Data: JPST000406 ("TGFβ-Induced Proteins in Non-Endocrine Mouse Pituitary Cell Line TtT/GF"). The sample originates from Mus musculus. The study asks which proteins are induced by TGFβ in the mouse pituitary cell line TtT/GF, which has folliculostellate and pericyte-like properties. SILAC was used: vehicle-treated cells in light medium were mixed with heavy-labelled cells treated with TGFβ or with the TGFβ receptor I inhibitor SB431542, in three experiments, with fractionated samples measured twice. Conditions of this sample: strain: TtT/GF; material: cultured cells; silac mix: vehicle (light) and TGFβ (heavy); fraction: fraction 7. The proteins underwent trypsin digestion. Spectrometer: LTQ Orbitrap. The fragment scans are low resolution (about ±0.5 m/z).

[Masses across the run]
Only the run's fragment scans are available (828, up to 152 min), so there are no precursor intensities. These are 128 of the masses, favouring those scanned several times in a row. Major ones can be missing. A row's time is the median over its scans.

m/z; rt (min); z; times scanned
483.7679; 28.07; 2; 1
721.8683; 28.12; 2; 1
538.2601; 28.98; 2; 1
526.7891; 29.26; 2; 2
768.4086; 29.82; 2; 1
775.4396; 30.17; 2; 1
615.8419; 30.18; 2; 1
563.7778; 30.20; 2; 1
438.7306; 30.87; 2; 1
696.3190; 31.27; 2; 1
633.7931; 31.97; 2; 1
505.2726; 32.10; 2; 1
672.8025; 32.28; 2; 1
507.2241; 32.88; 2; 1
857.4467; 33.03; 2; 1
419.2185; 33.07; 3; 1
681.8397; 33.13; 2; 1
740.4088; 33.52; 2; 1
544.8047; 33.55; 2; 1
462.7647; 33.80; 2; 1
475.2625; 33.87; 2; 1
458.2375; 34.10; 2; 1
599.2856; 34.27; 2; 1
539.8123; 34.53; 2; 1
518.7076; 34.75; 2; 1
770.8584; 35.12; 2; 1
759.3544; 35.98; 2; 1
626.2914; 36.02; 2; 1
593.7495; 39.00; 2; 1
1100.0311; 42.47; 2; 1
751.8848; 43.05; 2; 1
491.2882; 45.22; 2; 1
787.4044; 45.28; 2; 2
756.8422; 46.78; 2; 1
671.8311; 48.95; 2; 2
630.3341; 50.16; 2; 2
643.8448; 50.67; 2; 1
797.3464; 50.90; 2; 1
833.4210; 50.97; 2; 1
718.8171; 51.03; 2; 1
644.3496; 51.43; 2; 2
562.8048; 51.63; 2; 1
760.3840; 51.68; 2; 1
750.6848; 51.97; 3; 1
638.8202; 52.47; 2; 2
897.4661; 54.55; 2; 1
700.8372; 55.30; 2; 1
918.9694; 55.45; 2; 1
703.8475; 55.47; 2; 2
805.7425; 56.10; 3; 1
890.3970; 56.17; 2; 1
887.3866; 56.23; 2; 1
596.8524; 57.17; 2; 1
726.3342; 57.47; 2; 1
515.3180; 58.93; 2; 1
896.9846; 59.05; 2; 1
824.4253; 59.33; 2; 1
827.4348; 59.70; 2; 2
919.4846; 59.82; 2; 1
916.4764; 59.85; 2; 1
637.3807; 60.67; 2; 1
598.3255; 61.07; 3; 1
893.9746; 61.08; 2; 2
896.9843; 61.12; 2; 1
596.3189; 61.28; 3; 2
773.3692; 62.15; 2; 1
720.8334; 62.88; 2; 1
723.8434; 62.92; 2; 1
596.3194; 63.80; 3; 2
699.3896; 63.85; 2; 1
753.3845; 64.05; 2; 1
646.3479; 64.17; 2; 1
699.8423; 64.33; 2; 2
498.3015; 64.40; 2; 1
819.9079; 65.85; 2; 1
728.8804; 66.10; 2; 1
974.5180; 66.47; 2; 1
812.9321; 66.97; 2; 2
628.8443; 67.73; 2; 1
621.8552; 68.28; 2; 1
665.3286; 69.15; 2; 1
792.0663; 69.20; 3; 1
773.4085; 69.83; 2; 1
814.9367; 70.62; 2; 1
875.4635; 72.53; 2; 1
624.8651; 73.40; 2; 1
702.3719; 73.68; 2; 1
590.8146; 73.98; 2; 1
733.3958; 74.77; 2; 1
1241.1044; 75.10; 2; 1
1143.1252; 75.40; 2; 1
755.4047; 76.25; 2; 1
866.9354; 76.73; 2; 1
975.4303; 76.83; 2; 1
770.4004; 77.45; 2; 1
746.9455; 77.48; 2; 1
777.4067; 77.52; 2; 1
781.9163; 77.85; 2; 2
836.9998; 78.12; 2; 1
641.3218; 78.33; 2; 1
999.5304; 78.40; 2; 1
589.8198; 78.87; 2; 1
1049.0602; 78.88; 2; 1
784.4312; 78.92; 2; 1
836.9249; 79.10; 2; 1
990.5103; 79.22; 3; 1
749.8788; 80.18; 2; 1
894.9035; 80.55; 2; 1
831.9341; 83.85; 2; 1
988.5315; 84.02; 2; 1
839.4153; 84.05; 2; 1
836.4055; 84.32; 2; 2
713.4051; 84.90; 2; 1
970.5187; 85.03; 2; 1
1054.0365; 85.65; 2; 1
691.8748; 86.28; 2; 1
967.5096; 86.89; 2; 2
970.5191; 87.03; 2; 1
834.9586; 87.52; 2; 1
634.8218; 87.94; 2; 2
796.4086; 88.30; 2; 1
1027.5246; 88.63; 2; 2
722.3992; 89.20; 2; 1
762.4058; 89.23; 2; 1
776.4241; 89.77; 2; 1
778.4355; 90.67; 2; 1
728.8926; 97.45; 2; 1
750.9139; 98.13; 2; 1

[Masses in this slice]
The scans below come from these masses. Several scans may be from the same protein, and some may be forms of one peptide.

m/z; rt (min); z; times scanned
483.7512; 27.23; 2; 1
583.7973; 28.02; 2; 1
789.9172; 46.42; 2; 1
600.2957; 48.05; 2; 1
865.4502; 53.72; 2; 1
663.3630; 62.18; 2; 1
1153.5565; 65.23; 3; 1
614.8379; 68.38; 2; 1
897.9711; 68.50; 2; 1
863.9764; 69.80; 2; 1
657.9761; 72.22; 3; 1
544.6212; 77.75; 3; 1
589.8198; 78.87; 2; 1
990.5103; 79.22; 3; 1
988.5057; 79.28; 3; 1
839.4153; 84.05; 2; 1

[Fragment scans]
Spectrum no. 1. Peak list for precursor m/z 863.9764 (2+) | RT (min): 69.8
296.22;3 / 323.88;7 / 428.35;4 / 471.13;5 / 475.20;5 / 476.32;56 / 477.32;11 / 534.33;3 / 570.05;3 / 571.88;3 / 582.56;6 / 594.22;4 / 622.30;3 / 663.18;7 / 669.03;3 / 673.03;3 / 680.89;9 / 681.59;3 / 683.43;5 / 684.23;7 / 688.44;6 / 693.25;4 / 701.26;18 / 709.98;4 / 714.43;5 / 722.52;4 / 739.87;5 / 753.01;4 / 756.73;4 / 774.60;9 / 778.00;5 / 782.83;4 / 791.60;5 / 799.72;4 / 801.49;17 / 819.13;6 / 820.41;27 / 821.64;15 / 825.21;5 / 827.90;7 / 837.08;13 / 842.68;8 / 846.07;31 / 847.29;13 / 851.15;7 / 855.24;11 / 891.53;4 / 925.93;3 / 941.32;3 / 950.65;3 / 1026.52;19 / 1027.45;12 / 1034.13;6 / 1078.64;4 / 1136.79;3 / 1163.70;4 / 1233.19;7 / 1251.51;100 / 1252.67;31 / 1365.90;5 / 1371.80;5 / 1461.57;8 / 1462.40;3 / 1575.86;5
Sequences that fit:
* FTISDHPQPIDPLLK(+6) (99%)
Assignments: y4 (476.32), y4 M+1 (477.32), b6-17 (684.23), b6 (701.26), y13^2+ (739.87), y7 (801.49), prec-18^2+ (855.24), y9 (1026.52), y9 M+1 (1027.45), y10 (1163.70), b11 (1251.51), b11 M+1 (1252.67)

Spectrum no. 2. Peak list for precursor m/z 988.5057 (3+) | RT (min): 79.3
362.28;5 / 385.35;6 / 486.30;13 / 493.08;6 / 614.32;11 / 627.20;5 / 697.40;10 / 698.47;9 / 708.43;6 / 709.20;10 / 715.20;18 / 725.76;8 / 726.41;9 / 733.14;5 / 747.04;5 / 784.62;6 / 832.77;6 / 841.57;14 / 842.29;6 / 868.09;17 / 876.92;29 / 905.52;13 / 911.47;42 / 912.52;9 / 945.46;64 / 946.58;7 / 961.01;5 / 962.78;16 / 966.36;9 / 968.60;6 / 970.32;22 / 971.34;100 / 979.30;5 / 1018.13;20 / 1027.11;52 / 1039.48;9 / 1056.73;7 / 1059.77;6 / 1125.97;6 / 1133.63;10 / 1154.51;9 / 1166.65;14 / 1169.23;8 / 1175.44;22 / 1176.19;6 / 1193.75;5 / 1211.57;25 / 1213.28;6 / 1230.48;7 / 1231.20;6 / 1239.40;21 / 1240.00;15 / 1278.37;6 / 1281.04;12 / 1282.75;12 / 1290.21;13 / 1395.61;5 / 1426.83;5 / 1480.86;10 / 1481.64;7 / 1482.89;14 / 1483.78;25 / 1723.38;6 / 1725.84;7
Sequences that fit:
* FGGEHVPNSPFQVTALAGDQPTVQTPLR (99%)
Assignments: y3 (385.35), y4 (486.30), y5 (614.32), b6 (627.20), y15^2+ (784.62), b16^2+ (841.57), b17-18^2+ (868.09), b17^2+ (876.92), b18^2+ (905.52), y8 (911.47), y8 M+1 (912.52), b19^2+ or y18-18^2+ (962.78), y18^2+ (971.34), b20-18^2+ (1018.13), b20^2+ (1027.11), y9 (1039.48), b22^2+ (1125.97), y10 (1154.51), b23-18^2+ (1166.65), y22^2+ (1169.23), b23^2+ (1175.44), y11 (1211.57), b24-18^2+ (1230.48), b24^2+ (1239.40), y24-18^2+ (1278.37), b25-18^2+ (1281.04), y12 (1282.75), b25^2+ (1290.21)

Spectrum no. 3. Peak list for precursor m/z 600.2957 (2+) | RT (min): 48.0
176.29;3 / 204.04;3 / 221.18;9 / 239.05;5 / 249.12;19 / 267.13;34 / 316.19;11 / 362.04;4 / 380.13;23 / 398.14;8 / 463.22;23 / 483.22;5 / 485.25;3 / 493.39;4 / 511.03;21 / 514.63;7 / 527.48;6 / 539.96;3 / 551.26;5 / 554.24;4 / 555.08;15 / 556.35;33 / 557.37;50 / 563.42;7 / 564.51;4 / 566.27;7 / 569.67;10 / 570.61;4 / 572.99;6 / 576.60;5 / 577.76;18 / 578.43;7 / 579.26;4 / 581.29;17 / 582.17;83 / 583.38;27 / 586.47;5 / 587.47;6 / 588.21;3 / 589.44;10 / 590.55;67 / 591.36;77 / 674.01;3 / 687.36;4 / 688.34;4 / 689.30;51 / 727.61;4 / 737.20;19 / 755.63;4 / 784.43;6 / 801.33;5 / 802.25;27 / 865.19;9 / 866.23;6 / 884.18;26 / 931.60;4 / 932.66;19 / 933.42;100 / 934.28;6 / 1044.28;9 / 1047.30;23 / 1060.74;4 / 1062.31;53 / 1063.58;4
Sequences that fit:
* HEMLPEFYK(+6) (99%)
Assignments: a2 (239.05), b2-18 (249.12), b2 (267.13), y2 (316.19), b3-18 (380.13), b3 (398.14), y3 (463.22), a4 (483.22), b4 (511.03), prec-18^2+ (591.36), y5 (689.30), b6 (737.20), y6-18 (784.43), y6 (802.25), b7 (884.18), y7 (933.42), y7 M+1 (934.28), y8-18 (1044.28), b8 (1047.30), y8 (1062.31)

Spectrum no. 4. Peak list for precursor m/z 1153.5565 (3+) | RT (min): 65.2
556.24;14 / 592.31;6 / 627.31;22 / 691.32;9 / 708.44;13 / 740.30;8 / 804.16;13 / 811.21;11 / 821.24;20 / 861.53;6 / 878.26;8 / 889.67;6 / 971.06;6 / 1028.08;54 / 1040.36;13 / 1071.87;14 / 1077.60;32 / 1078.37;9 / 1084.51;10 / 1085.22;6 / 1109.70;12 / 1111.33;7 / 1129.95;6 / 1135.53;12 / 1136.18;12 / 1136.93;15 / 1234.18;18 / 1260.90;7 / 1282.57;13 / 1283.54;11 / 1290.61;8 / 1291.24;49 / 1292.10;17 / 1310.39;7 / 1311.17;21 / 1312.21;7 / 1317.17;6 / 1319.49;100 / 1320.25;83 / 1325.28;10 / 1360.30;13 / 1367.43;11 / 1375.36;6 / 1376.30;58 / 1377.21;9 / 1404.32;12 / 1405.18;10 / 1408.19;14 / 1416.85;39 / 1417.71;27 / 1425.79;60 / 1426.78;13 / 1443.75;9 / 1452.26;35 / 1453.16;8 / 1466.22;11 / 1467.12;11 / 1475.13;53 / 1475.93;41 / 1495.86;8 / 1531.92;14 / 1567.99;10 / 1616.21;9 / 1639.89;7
Sequences that fit:
* NNPAIVVIGNNGQINYDHQNDGATQALASC(cam)QR(+6) (99%)
Assignments: y4 (556.24), b6-17 (592.31), y5 (627.31), b7-17 (691.32), b7 (708.44), y6 (740.30), y7 (811.21), b9-17 (861.53), y16^2+ (889.67), y17^2+ (971.06), y18^2+ (1028.08), y9 (1040.36), y30^3+ (1077.60), y19^2+ (1084.51), y10 (1111.33), a12 (1135.53), y22^2+ (1234.18), b24^2+ (1260.90), y23^2+ (1291.24), y24^2+ (1319.49), b26^2+ (1360.30), y25^2+ (1376.30), b27^2+ (1416.85), y26^2+ (1425.79), b28^2+ (1452.26), y27-18^2+ (1466.22), y27^2+ (1475.13), b29^2+ (1495.86), y28^2+ (1531.92), y30^2+ (1616.21), b31^2+ (1639.89)

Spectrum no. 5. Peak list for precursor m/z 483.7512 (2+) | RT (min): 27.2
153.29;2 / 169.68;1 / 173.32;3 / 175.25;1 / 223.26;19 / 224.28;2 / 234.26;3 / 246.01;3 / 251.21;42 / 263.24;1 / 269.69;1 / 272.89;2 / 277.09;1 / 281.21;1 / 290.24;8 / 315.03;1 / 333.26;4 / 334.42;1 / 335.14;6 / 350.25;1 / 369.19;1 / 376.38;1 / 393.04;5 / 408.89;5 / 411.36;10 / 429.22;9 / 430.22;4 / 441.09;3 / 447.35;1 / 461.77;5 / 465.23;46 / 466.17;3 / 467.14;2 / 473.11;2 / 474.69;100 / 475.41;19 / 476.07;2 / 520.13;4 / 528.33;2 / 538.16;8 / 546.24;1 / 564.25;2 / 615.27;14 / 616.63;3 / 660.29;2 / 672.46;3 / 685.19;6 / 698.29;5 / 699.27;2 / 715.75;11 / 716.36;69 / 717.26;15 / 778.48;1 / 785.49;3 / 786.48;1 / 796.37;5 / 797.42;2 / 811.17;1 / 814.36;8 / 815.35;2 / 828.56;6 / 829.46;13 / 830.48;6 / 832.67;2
Sequences that fit:
* HLTGEFEK(+6) (99%)
Assignments: a2 (223.26), b2 (251.21), y3-18 (411.36), y3 (429.22), prec-18^2+ (474.69), b5-18 (520.13), b5 (538.16), y5 (615.27), b6 (685.19), y6-18 (698.29), y6 (716.36), y6 M+1 (717.26), b7-18 (796.37), b7-18 M+1 (797.42), b7 (814.36), b7 M+1 (815.35), y7 (829.46), y7 M+1 (830.48)

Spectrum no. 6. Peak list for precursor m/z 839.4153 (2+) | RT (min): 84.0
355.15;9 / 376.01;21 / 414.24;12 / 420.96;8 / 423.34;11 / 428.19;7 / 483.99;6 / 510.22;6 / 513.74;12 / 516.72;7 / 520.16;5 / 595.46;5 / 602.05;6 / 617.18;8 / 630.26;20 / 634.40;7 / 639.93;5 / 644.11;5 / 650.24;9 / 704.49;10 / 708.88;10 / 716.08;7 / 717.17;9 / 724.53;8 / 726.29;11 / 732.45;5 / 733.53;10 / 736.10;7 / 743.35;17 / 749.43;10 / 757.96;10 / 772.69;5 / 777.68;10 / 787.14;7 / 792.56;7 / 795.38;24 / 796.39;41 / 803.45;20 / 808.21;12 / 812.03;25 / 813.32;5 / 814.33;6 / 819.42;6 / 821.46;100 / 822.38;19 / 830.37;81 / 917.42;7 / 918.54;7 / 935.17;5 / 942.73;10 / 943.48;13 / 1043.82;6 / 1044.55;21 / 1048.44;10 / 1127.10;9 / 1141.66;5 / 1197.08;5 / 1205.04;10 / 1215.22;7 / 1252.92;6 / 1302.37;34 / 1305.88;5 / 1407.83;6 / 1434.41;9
Sequences that fit:
* DPYSGNTISLFQAMK(+6) (99%)
Assignments: y3 (355.15), b3 (376.01), y9-18^2+ (513.74), b5 (520.16), b6-17 (617.18), y5 (630.26), b7-18 (717.17), y13-18^2+ (724.53), y6-17 (726.29), y13^2+ (733.53), y6 (743.35), y7-17 (813.32), b9-18 (917.42), y8 (943.48), y9 (1044.55), b10 (1048.44), y10-17 (1141.66), y12 (1302.37)

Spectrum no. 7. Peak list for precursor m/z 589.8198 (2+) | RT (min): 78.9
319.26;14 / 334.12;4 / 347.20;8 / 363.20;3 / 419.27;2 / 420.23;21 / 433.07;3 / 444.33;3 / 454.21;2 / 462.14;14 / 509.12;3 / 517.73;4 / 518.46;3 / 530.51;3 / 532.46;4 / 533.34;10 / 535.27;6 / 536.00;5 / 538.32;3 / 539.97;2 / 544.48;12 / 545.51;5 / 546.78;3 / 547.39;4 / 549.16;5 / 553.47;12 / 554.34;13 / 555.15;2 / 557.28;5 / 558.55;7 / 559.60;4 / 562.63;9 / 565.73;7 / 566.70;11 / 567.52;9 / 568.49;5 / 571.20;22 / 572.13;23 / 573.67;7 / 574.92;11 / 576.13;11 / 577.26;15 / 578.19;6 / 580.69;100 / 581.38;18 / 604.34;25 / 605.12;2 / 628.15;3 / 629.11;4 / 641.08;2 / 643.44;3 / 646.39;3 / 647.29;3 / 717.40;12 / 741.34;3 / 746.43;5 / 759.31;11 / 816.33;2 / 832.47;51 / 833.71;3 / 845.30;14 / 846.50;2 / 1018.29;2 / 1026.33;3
Sequences that fit:
* C(cam)WDIALGPLK(+6) (99%)
Assignments: b2 (347.20), y3 (363.20), y4 (420.23), b3 (462.14), y5 (533.34), prec-18^2+ (580.69), y6 (604.34), b5-18 (628.15), y7 (717.40), b6-18 (741.34), b6 (759.31), b7 (816.33), y8 (832.47)

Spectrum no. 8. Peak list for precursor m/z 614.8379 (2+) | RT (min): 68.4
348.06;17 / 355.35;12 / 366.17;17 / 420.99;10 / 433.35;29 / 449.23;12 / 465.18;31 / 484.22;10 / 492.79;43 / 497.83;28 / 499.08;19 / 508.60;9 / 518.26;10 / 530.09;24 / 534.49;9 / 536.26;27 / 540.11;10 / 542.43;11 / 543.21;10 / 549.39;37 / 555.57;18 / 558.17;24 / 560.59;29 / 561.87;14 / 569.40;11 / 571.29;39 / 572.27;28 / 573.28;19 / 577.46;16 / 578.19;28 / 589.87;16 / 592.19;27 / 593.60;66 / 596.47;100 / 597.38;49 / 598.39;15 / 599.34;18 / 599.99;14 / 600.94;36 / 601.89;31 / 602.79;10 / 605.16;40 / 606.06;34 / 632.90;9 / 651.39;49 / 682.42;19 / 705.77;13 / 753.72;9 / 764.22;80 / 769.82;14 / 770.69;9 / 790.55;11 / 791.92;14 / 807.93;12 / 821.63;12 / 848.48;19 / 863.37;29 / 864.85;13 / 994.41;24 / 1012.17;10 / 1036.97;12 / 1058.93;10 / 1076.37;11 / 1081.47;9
Sequences that fit:
* FSMVIDNGIVK(+6) (99%)
Assignments: b3-18 or y3-17 (348.06), b3 (366.17), b4 (465.18), y9^2+ (497.83), y5 (536.26), b5 (578.19), y6 (651.39), y7 (764.22), y8 (863.37), y9 (994.41), b10 (1076.37), y10 (1081.47)

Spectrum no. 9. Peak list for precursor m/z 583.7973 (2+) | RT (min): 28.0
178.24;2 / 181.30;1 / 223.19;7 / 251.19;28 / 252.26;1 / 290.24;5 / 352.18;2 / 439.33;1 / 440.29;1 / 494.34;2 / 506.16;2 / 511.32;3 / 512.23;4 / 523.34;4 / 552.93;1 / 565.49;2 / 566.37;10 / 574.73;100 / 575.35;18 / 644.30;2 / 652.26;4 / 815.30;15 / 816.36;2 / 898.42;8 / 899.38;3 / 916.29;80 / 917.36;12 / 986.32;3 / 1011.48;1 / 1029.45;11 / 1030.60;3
Sequences that fit:
* HLTYENVER(+6) (99%)
Assignments: a2 (223.19), b2 (251.19), y4 (523.34), prec-18^2+ (574.73), b5 (644.30), y5 (652.26), y6 (815.30), y6 M+1 (816.36), y7-18 (898.42), y7 (916.29), y7 M+1 (917.36), b8 (986.32), y8-18 (1011.48), y8 (1029.45), y8 M+1 (1030.60)

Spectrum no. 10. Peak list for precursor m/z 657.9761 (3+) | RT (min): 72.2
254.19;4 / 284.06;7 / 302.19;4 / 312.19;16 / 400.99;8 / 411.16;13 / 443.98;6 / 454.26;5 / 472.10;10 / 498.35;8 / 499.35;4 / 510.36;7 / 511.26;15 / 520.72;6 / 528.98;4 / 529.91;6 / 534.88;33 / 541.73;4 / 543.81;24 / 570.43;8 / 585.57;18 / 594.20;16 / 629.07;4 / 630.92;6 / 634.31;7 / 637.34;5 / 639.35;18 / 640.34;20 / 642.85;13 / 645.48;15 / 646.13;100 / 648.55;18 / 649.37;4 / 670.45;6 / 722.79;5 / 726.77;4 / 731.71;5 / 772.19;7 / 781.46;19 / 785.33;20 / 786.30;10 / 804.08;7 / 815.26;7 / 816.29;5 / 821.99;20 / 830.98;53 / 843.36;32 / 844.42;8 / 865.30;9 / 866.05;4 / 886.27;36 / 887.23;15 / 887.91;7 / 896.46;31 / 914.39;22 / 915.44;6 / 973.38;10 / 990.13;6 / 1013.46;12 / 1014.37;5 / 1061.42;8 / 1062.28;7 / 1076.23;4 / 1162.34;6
Sequences that fit:
* SHFEQWGTLTDC(cam)VVMR(+6) (99%)
Assignments: y2 (312.19), y3 (411.16), y4 (510.36), b9-18^2+ (534.88), b9^2+ (543.81), y10-18^2+ (570.43), b10-18^2+ or b10-17^2+ (585.57), b10^2+ (594.20), b11-18^2+ (642.85), y5 (670.45), b12^2+ (731.71), b13^2+ (781.46), y6 (785.33), y6 M+1 (786.30), b6 (815.26), b14-18^2+ (821.99), b14^2+ (830.98), y7 (886.27), y7 M+1 (887.23), b15^2+ (896.46), b8 (973.38)

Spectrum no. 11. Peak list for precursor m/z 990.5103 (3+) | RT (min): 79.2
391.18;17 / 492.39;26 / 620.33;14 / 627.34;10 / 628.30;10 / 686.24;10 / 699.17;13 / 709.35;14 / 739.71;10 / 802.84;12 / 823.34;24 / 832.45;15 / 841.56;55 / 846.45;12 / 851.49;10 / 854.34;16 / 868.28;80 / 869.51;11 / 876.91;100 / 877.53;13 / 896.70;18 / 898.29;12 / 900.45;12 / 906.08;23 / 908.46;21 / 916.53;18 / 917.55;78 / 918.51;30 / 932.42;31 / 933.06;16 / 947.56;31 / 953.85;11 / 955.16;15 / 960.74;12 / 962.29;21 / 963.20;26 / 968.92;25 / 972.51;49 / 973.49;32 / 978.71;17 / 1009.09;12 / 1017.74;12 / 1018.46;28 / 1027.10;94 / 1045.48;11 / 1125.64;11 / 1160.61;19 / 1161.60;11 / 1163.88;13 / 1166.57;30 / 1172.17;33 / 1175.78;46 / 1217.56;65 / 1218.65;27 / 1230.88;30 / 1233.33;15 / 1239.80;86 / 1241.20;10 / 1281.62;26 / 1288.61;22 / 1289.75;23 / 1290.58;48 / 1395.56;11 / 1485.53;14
Compared with scan 2, the neutral mass is about 6.01 Da heavier. The peaks in common include that scan's b6, b16^2+, b17^2+, b20^2+, b23^2+ and b24^2+. Moved by the same mass: that scan's y4 to 492.39, y5 to 620.33, y8 to 917.55, y9 to 1045.48, y10 to 1160.61.
Sequences that fit:
* FGGEHVPNSPFQVTALAGDQPTVQTPLR(+6) (90%)
Assignments: y3 or b4 (391.18), y4 (492.39), y5 (620.33), b6 (627.34), b13^2+ (699.17), b16-18^2+ (832.45), b16^2+ (841.56), b17^2+ (876.91), b9-17 (908.46), y8 (917.55), y8 M+1 (918.51), b19^2+ (963.20), b20^2+ (1027.10), y9 (1045.48), y10 (1160.61), y10 M+1 (1161.60), b23-18^2+ (1166.57), y22^2+ (1172.17), b23^2+ (1175.78), y11 (1217.56), y11 M+1 (1218.65), b24-18^2+ (1230.88), b24^2+ (1239.80), y12 (1288.61), y12 M+1 (1289.75), y24^2+ or b25^2+ (1290.58), b27^2+ (1395.56)

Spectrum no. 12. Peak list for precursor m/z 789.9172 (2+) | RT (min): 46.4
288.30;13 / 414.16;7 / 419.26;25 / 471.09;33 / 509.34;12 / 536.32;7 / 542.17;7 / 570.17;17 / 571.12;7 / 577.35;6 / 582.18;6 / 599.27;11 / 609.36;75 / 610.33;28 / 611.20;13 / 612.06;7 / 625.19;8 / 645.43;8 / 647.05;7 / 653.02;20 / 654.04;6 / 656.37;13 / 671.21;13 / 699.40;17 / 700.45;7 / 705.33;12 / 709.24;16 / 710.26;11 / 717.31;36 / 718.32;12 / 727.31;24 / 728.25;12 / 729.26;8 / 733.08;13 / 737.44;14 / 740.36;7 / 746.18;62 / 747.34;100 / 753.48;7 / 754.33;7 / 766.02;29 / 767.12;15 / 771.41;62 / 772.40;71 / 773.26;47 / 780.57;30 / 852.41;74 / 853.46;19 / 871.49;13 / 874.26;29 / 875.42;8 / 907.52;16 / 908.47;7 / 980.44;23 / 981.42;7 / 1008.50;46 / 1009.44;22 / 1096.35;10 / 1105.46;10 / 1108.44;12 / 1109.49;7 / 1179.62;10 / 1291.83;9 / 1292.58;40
Sequences that fit:
* AQAEAQQPVFNTLR(+6) (99%)
Assignments: b5 (471.09), y4 (509.34), b6-17 (582.18), b6 (599.27), y5 (656.37), b7-18 (709.24), b7 (727.31), b7 M+1 (728.25), y6-18 (737.44), y13^2+ (754.33), prec-18^2+ (780.57), y7 (852.41), y7 M+1 (853.46), y8 (980.44), y8 M+1 (981.42), y9 (1108.44), y9 M+1 (1109.49), y10 (1179.62)

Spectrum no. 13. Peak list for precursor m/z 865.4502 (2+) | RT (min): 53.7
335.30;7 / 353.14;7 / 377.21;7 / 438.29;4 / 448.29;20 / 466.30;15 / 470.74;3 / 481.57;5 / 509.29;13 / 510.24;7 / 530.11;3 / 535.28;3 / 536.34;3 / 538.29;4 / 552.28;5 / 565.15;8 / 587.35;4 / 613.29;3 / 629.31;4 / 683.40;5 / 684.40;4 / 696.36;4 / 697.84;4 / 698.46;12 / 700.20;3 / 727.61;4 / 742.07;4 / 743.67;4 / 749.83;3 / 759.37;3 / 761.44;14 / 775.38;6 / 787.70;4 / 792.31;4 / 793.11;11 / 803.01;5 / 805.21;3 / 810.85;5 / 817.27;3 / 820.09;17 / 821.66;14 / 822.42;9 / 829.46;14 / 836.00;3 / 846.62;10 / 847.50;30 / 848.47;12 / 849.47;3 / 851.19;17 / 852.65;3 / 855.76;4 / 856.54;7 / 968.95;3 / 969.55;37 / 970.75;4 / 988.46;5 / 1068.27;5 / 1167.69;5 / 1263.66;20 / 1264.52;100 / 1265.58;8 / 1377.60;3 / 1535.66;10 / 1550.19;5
Sequences that fit:
* HGGTIPVVPTAEFQDR(+6) (99%)
Assignments: b4-18 (335.30), b4 (353.14), a5 (438.29), b5-18 (448.29), b5 (466.30), a6 (535.28), y5-17 (683.40), y5 (700.20), b8 (761.44), prec-18^2+ (856.54), y8 (969.55), y10 (1167.69), y11 (1264.52), y11 M+1 (1265.58), y12 (1377.60), y14 (1535.66)

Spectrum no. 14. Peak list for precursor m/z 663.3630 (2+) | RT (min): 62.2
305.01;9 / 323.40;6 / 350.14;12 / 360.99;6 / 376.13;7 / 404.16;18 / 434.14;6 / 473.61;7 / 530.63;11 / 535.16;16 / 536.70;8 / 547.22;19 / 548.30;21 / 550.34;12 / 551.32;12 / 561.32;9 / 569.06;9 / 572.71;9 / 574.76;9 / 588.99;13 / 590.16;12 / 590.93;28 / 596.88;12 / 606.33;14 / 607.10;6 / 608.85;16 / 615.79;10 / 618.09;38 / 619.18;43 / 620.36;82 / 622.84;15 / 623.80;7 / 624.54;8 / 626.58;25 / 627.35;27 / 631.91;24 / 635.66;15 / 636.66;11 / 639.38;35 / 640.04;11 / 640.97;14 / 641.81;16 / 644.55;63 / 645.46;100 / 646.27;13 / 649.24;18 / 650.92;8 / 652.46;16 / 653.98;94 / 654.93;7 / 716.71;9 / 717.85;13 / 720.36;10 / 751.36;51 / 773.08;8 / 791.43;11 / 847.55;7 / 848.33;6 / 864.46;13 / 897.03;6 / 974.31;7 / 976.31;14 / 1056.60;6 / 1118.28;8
Sequences that fit:
* C(cam)STLIVTDLAAR(+6) (30%)
Assignments: y3 (323.40), y7^2+ (376.13), a4 (434.14), a5 (547.22), y6 (652.46), prec-18^2+ (653.98), y7 (751.36), y8-17 (847.55), y8 (864.46), b10-18 (1056.60)

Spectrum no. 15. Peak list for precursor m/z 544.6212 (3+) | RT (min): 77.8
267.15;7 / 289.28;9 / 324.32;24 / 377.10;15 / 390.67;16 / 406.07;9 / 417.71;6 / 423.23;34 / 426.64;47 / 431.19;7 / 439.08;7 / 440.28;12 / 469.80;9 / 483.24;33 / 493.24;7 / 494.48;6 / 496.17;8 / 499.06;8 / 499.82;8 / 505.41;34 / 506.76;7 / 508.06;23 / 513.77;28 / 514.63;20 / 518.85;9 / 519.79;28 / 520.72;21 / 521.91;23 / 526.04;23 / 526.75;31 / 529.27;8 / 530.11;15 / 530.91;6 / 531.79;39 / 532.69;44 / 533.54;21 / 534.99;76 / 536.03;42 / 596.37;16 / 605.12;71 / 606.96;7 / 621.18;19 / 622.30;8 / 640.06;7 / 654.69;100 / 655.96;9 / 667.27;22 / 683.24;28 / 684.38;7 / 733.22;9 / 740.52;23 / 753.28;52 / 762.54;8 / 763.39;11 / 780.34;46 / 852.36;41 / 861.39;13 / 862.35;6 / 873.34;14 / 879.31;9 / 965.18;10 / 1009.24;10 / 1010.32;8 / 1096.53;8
Sequences that fit:
* DHADSNIVIMLVGNK(+6) (99%)
Assignments: y2 (267.15), y3 or b3 (324.32), b7^2+ (377.10), y7^2+ (390.67), b8-18^2+ (417.71), y4 (423.23), b8^2+ (426.64), b4 (439.08), y8^2+ (440.28), b9^2+ (483.24), b5-18 (508.06), b5 (526.04), b11-18^2+ (596.37), b11^2+ (605.12), b6 (640.06), y12^2+ or b12^2+ (654.69), y6 (667.27), b13^2+ (683.24), b14^2+ (740.52), b7 (753.28), y7 (780.34), b8 (852.36), y8 (879.31), b10 (1096.53)

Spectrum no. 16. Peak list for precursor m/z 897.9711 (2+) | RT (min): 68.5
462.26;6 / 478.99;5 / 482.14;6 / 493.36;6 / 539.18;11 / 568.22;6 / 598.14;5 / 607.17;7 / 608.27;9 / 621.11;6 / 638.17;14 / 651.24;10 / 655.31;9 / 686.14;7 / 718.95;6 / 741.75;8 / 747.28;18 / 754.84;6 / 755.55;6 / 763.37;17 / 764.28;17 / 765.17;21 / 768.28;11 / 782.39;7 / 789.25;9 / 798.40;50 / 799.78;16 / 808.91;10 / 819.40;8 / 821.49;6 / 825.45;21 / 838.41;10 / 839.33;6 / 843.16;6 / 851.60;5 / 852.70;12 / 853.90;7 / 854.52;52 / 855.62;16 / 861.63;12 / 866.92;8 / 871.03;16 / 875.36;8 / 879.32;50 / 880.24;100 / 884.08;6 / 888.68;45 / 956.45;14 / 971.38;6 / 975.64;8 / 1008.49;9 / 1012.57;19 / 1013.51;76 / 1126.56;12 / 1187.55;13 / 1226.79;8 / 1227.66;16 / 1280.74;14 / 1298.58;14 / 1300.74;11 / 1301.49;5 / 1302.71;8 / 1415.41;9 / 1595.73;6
Sequences that fit:
* QAPSIATIGSTC(cam)DLNLK(+6) (98%)
Assignments: y4 (493.36), b6 (568.22), y5 (608.27), b7-18 (651.24), y6 (768.28), b8 (782.39), y15^2+ (798.40), b9-18 (821.49), prec-18^2+ (888.68), y8 (956.45), y9 (1013.51), y10 (1126.56), b12 (1187.55), y11 (1227.66), y12 (1298.58), b13 (1302.71), y15 (1595.73)

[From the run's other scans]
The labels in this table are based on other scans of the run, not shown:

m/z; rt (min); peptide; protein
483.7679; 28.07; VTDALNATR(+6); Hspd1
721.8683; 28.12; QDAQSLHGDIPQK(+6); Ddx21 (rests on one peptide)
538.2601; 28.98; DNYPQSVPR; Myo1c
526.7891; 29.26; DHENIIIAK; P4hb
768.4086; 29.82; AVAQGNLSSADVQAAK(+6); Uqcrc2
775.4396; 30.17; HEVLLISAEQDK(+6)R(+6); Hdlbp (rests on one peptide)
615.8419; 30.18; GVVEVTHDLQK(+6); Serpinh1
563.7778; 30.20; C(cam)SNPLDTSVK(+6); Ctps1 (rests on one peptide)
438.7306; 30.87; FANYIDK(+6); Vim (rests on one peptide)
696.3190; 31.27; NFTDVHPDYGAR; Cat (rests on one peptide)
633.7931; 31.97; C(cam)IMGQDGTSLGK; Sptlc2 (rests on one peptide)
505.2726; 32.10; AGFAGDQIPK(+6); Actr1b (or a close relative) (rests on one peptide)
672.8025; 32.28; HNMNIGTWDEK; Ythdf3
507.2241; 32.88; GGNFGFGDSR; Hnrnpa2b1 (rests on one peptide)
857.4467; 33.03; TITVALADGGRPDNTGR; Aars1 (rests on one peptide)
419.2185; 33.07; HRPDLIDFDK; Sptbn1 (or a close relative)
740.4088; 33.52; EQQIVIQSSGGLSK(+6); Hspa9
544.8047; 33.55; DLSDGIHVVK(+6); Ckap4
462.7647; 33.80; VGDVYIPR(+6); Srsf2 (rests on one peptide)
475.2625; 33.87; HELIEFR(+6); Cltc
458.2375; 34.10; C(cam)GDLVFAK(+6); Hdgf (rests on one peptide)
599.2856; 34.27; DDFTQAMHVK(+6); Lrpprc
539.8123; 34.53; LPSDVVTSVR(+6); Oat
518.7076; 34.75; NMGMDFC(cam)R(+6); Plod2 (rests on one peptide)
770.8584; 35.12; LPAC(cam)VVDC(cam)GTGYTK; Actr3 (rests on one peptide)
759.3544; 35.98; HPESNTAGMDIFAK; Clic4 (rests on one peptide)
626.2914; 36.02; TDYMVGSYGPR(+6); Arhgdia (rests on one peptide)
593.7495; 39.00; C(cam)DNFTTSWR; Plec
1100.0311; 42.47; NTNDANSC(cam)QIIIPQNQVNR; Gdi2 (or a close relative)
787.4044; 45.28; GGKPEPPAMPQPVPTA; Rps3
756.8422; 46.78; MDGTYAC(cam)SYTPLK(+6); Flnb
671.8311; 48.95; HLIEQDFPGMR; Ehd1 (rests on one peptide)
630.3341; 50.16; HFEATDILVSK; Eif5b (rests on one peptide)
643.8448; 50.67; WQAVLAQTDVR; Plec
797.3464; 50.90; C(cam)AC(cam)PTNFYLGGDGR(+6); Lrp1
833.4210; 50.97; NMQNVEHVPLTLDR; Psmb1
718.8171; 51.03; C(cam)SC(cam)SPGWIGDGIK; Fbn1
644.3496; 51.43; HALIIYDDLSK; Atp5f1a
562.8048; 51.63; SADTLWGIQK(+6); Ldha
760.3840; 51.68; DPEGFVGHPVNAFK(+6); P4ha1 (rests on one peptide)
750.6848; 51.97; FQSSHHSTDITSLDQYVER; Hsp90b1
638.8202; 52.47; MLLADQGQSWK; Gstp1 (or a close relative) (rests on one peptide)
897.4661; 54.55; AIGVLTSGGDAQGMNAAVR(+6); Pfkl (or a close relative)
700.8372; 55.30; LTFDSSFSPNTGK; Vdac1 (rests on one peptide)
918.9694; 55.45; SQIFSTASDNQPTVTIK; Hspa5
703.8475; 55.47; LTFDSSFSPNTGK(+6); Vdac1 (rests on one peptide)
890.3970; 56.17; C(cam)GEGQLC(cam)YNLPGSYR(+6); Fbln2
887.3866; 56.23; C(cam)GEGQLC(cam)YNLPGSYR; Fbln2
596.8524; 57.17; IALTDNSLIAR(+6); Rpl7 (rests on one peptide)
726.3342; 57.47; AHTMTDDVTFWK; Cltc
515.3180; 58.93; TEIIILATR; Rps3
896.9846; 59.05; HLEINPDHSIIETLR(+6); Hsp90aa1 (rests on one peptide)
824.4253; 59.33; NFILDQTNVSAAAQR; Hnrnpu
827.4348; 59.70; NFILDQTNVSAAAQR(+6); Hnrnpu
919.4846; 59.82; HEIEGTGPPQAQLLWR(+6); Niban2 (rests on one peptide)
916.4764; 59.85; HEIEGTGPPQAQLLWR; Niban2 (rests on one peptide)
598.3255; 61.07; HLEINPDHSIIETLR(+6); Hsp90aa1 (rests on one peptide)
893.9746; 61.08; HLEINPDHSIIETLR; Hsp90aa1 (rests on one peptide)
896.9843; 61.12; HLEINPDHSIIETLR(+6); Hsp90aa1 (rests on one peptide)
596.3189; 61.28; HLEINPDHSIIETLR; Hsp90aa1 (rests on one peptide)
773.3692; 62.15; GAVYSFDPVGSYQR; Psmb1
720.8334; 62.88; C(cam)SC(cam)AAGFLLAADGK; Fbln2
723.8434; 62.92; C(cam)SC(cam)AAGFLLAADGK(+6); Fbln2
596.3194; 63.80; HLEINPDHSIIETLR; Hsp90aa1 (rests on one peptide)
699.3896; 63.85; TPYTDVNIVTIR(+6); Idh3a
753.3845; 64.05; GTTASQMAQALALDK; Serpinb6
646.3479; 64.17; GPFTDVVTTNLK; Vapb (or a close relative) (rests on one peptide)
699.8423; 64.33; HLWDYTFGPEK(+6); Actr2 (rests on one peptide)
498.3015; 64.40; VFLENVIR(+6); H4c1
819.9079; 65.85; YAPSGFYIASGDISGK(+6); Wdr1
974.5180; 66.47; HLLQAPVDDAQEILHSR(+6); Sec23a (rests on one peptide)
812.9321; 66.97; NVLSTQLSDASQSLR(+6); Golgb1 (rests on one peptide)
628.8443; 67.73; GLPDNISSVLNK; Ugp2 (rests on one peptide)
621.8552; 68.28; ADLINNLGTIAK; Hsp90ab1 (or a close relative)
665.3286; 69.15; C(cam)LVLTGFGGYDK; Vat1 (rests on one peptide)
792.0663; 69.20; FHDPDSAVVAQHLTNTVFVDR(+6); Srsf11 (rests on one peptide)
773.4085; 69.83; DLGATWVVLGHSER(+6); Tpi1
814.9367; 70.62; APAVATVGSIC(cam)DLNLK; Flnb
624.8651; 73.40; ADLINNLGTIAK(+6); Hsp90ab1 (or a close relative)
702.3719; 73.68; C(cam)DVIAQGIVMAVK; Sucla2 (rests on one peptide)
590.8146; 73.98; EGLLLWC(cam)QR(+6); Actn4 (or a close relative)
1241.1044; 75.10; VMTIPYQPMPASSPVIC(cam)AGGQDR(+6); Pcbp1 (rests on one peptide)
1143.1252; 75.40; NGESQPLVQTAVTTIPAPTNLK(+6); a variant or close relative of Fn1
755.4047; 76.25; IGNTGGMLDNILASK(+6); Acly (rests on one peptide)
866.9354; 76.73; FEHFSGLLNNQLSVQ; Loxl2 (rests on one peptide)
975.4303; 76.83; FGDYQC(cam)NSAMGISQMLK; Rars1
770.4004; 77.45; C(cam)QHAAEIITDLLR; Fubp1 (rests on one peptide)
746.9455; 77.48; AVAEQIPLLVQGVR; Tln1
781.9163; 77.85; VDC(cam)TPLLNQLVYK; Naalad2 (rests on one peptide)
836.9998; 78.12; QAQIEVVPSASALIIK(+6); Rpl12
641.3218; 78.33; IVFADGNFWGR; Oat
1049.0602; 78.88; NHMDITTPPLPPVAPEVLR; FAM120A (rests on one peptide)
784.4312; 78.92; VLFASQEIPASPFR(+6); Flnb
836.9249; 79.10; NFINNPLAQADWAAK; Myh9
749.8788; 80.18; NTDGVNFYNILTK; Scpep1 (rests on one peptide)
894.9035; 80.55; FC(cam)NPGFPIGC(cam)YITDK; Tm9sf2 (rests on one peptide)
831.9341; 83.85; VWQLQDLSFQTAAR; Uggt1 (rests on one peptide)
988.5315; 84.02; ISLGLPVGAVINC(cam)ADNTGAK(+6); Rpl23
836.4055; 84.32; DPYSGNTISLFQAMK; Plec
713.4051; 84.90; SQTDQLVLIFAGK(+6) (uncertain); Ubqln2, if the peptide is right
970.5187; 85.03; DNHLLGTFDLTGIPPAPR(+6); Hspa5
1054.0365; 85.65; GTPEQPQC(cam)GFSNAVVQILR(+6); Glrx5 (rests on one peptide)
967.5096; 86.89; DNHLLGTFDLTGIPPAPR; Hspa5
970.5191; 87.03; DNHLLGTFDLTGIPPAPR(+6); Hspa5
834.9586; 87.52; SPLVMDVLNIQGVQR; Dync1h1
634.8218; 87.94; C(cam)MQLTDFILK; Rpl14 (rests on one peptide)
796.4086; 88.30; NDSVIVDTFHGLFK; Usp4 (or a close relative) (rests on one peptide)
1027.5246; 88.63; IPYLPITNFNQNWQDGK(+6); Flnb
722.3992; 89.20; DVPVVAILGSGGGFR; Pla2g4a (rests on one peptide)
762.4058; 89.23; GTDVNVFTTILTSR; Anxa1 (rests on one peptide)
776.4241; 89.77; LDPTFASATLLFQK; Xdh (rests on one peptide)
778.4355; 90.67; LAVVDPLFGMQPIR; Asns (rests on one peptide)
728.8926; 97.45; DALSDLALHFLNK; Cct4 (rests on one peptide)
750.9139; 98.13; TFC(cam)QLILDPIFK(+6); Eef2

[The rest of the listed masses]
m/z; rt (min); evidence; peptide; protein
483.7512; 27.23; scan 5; HLTGEFEK(+6); Ran (or a close relative)
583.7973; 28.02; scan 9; HLTYENVER(+6); Rab11b (or a close relative)
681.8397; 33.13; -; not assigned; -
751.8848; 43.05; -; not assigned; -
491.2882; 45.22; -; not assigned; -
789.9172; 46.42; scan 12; AQAEAQQPVFNTLR(+6); Plec
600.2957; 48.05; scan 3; HEMLPEFYK(+6); Cand1
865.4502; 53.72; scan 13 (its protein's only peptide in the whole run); HGGTIPVVPTAEFQDR(+6); Glud1 (rests on one peptide)
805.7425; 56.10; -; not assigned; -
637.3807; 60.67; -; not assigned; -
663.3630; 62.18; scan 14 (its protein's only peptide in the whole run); C(cam)STLIVTDLAAR(+6) (only a guess); Ddx54, if the peptide is right (rests on one peptide)
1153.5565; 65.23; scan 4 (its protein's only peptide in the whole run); NNPAIVVIGNNGQINYDHQNDGATQALASC(cam)QR(+6); Lman1 (rests on one peptide)
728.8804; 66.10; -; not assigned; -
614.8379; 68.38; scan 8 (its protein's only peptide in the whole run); FSMVIDNGIVK(+6); Prdx5 (rests on one peptide)
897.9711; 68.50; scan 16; QAPSIATIGSTC(cam)DLNLK(+6); Flnc
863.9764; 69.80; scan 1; FTISDHPQPIDPLLK(+6); Cand1
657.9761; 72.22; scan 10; SHFEQWGTLTDC(cam)VVMR(+6); Hnrnpa1
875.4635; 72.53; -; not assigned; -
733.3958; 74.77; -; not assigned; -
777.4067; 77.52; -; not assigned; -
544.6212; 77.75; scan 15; DHADSNIVIMLVGNK(+6); Rab11b (or a close relative)
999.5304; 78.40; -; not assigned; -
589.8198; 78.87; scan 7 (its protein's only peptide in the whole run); C(cam)WDIALGPLK(+6); Emc4 (rests on one peptide)
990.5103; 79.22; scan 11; FGGEHVPNSPFQVTALAGDQPTVQTPLR(+6); Flna
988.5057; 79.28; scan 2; FGGEHVPNSPFQVTALAGDQPTVQTPLR; Flna
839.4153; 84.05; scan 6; DPYSGNTISLFQAMK(+6); Plec
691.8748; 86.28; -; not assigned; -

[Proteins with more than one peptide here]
- Scans 1 and 3: 2 peptides of Cullin-associated NEDD8-dissociated protein 1 (Cand1, Q6ZQ38). These scans cover residues 365-373 and 991-1005 of its 1230 residues.
- Scans 6 and 12: 2 peptides of Plectin (Plec, Q9QXS1). These scans cover residues 1282-1295 and 3582-3596 of its 4691 residues.
- Scans 9 and 15: 2 peptides of Ras-related protein Rab-11B (Rab11b, P46638). These scans cover residues 96-104 and 111-125 of its 218 residues. Each could also come from a close relative.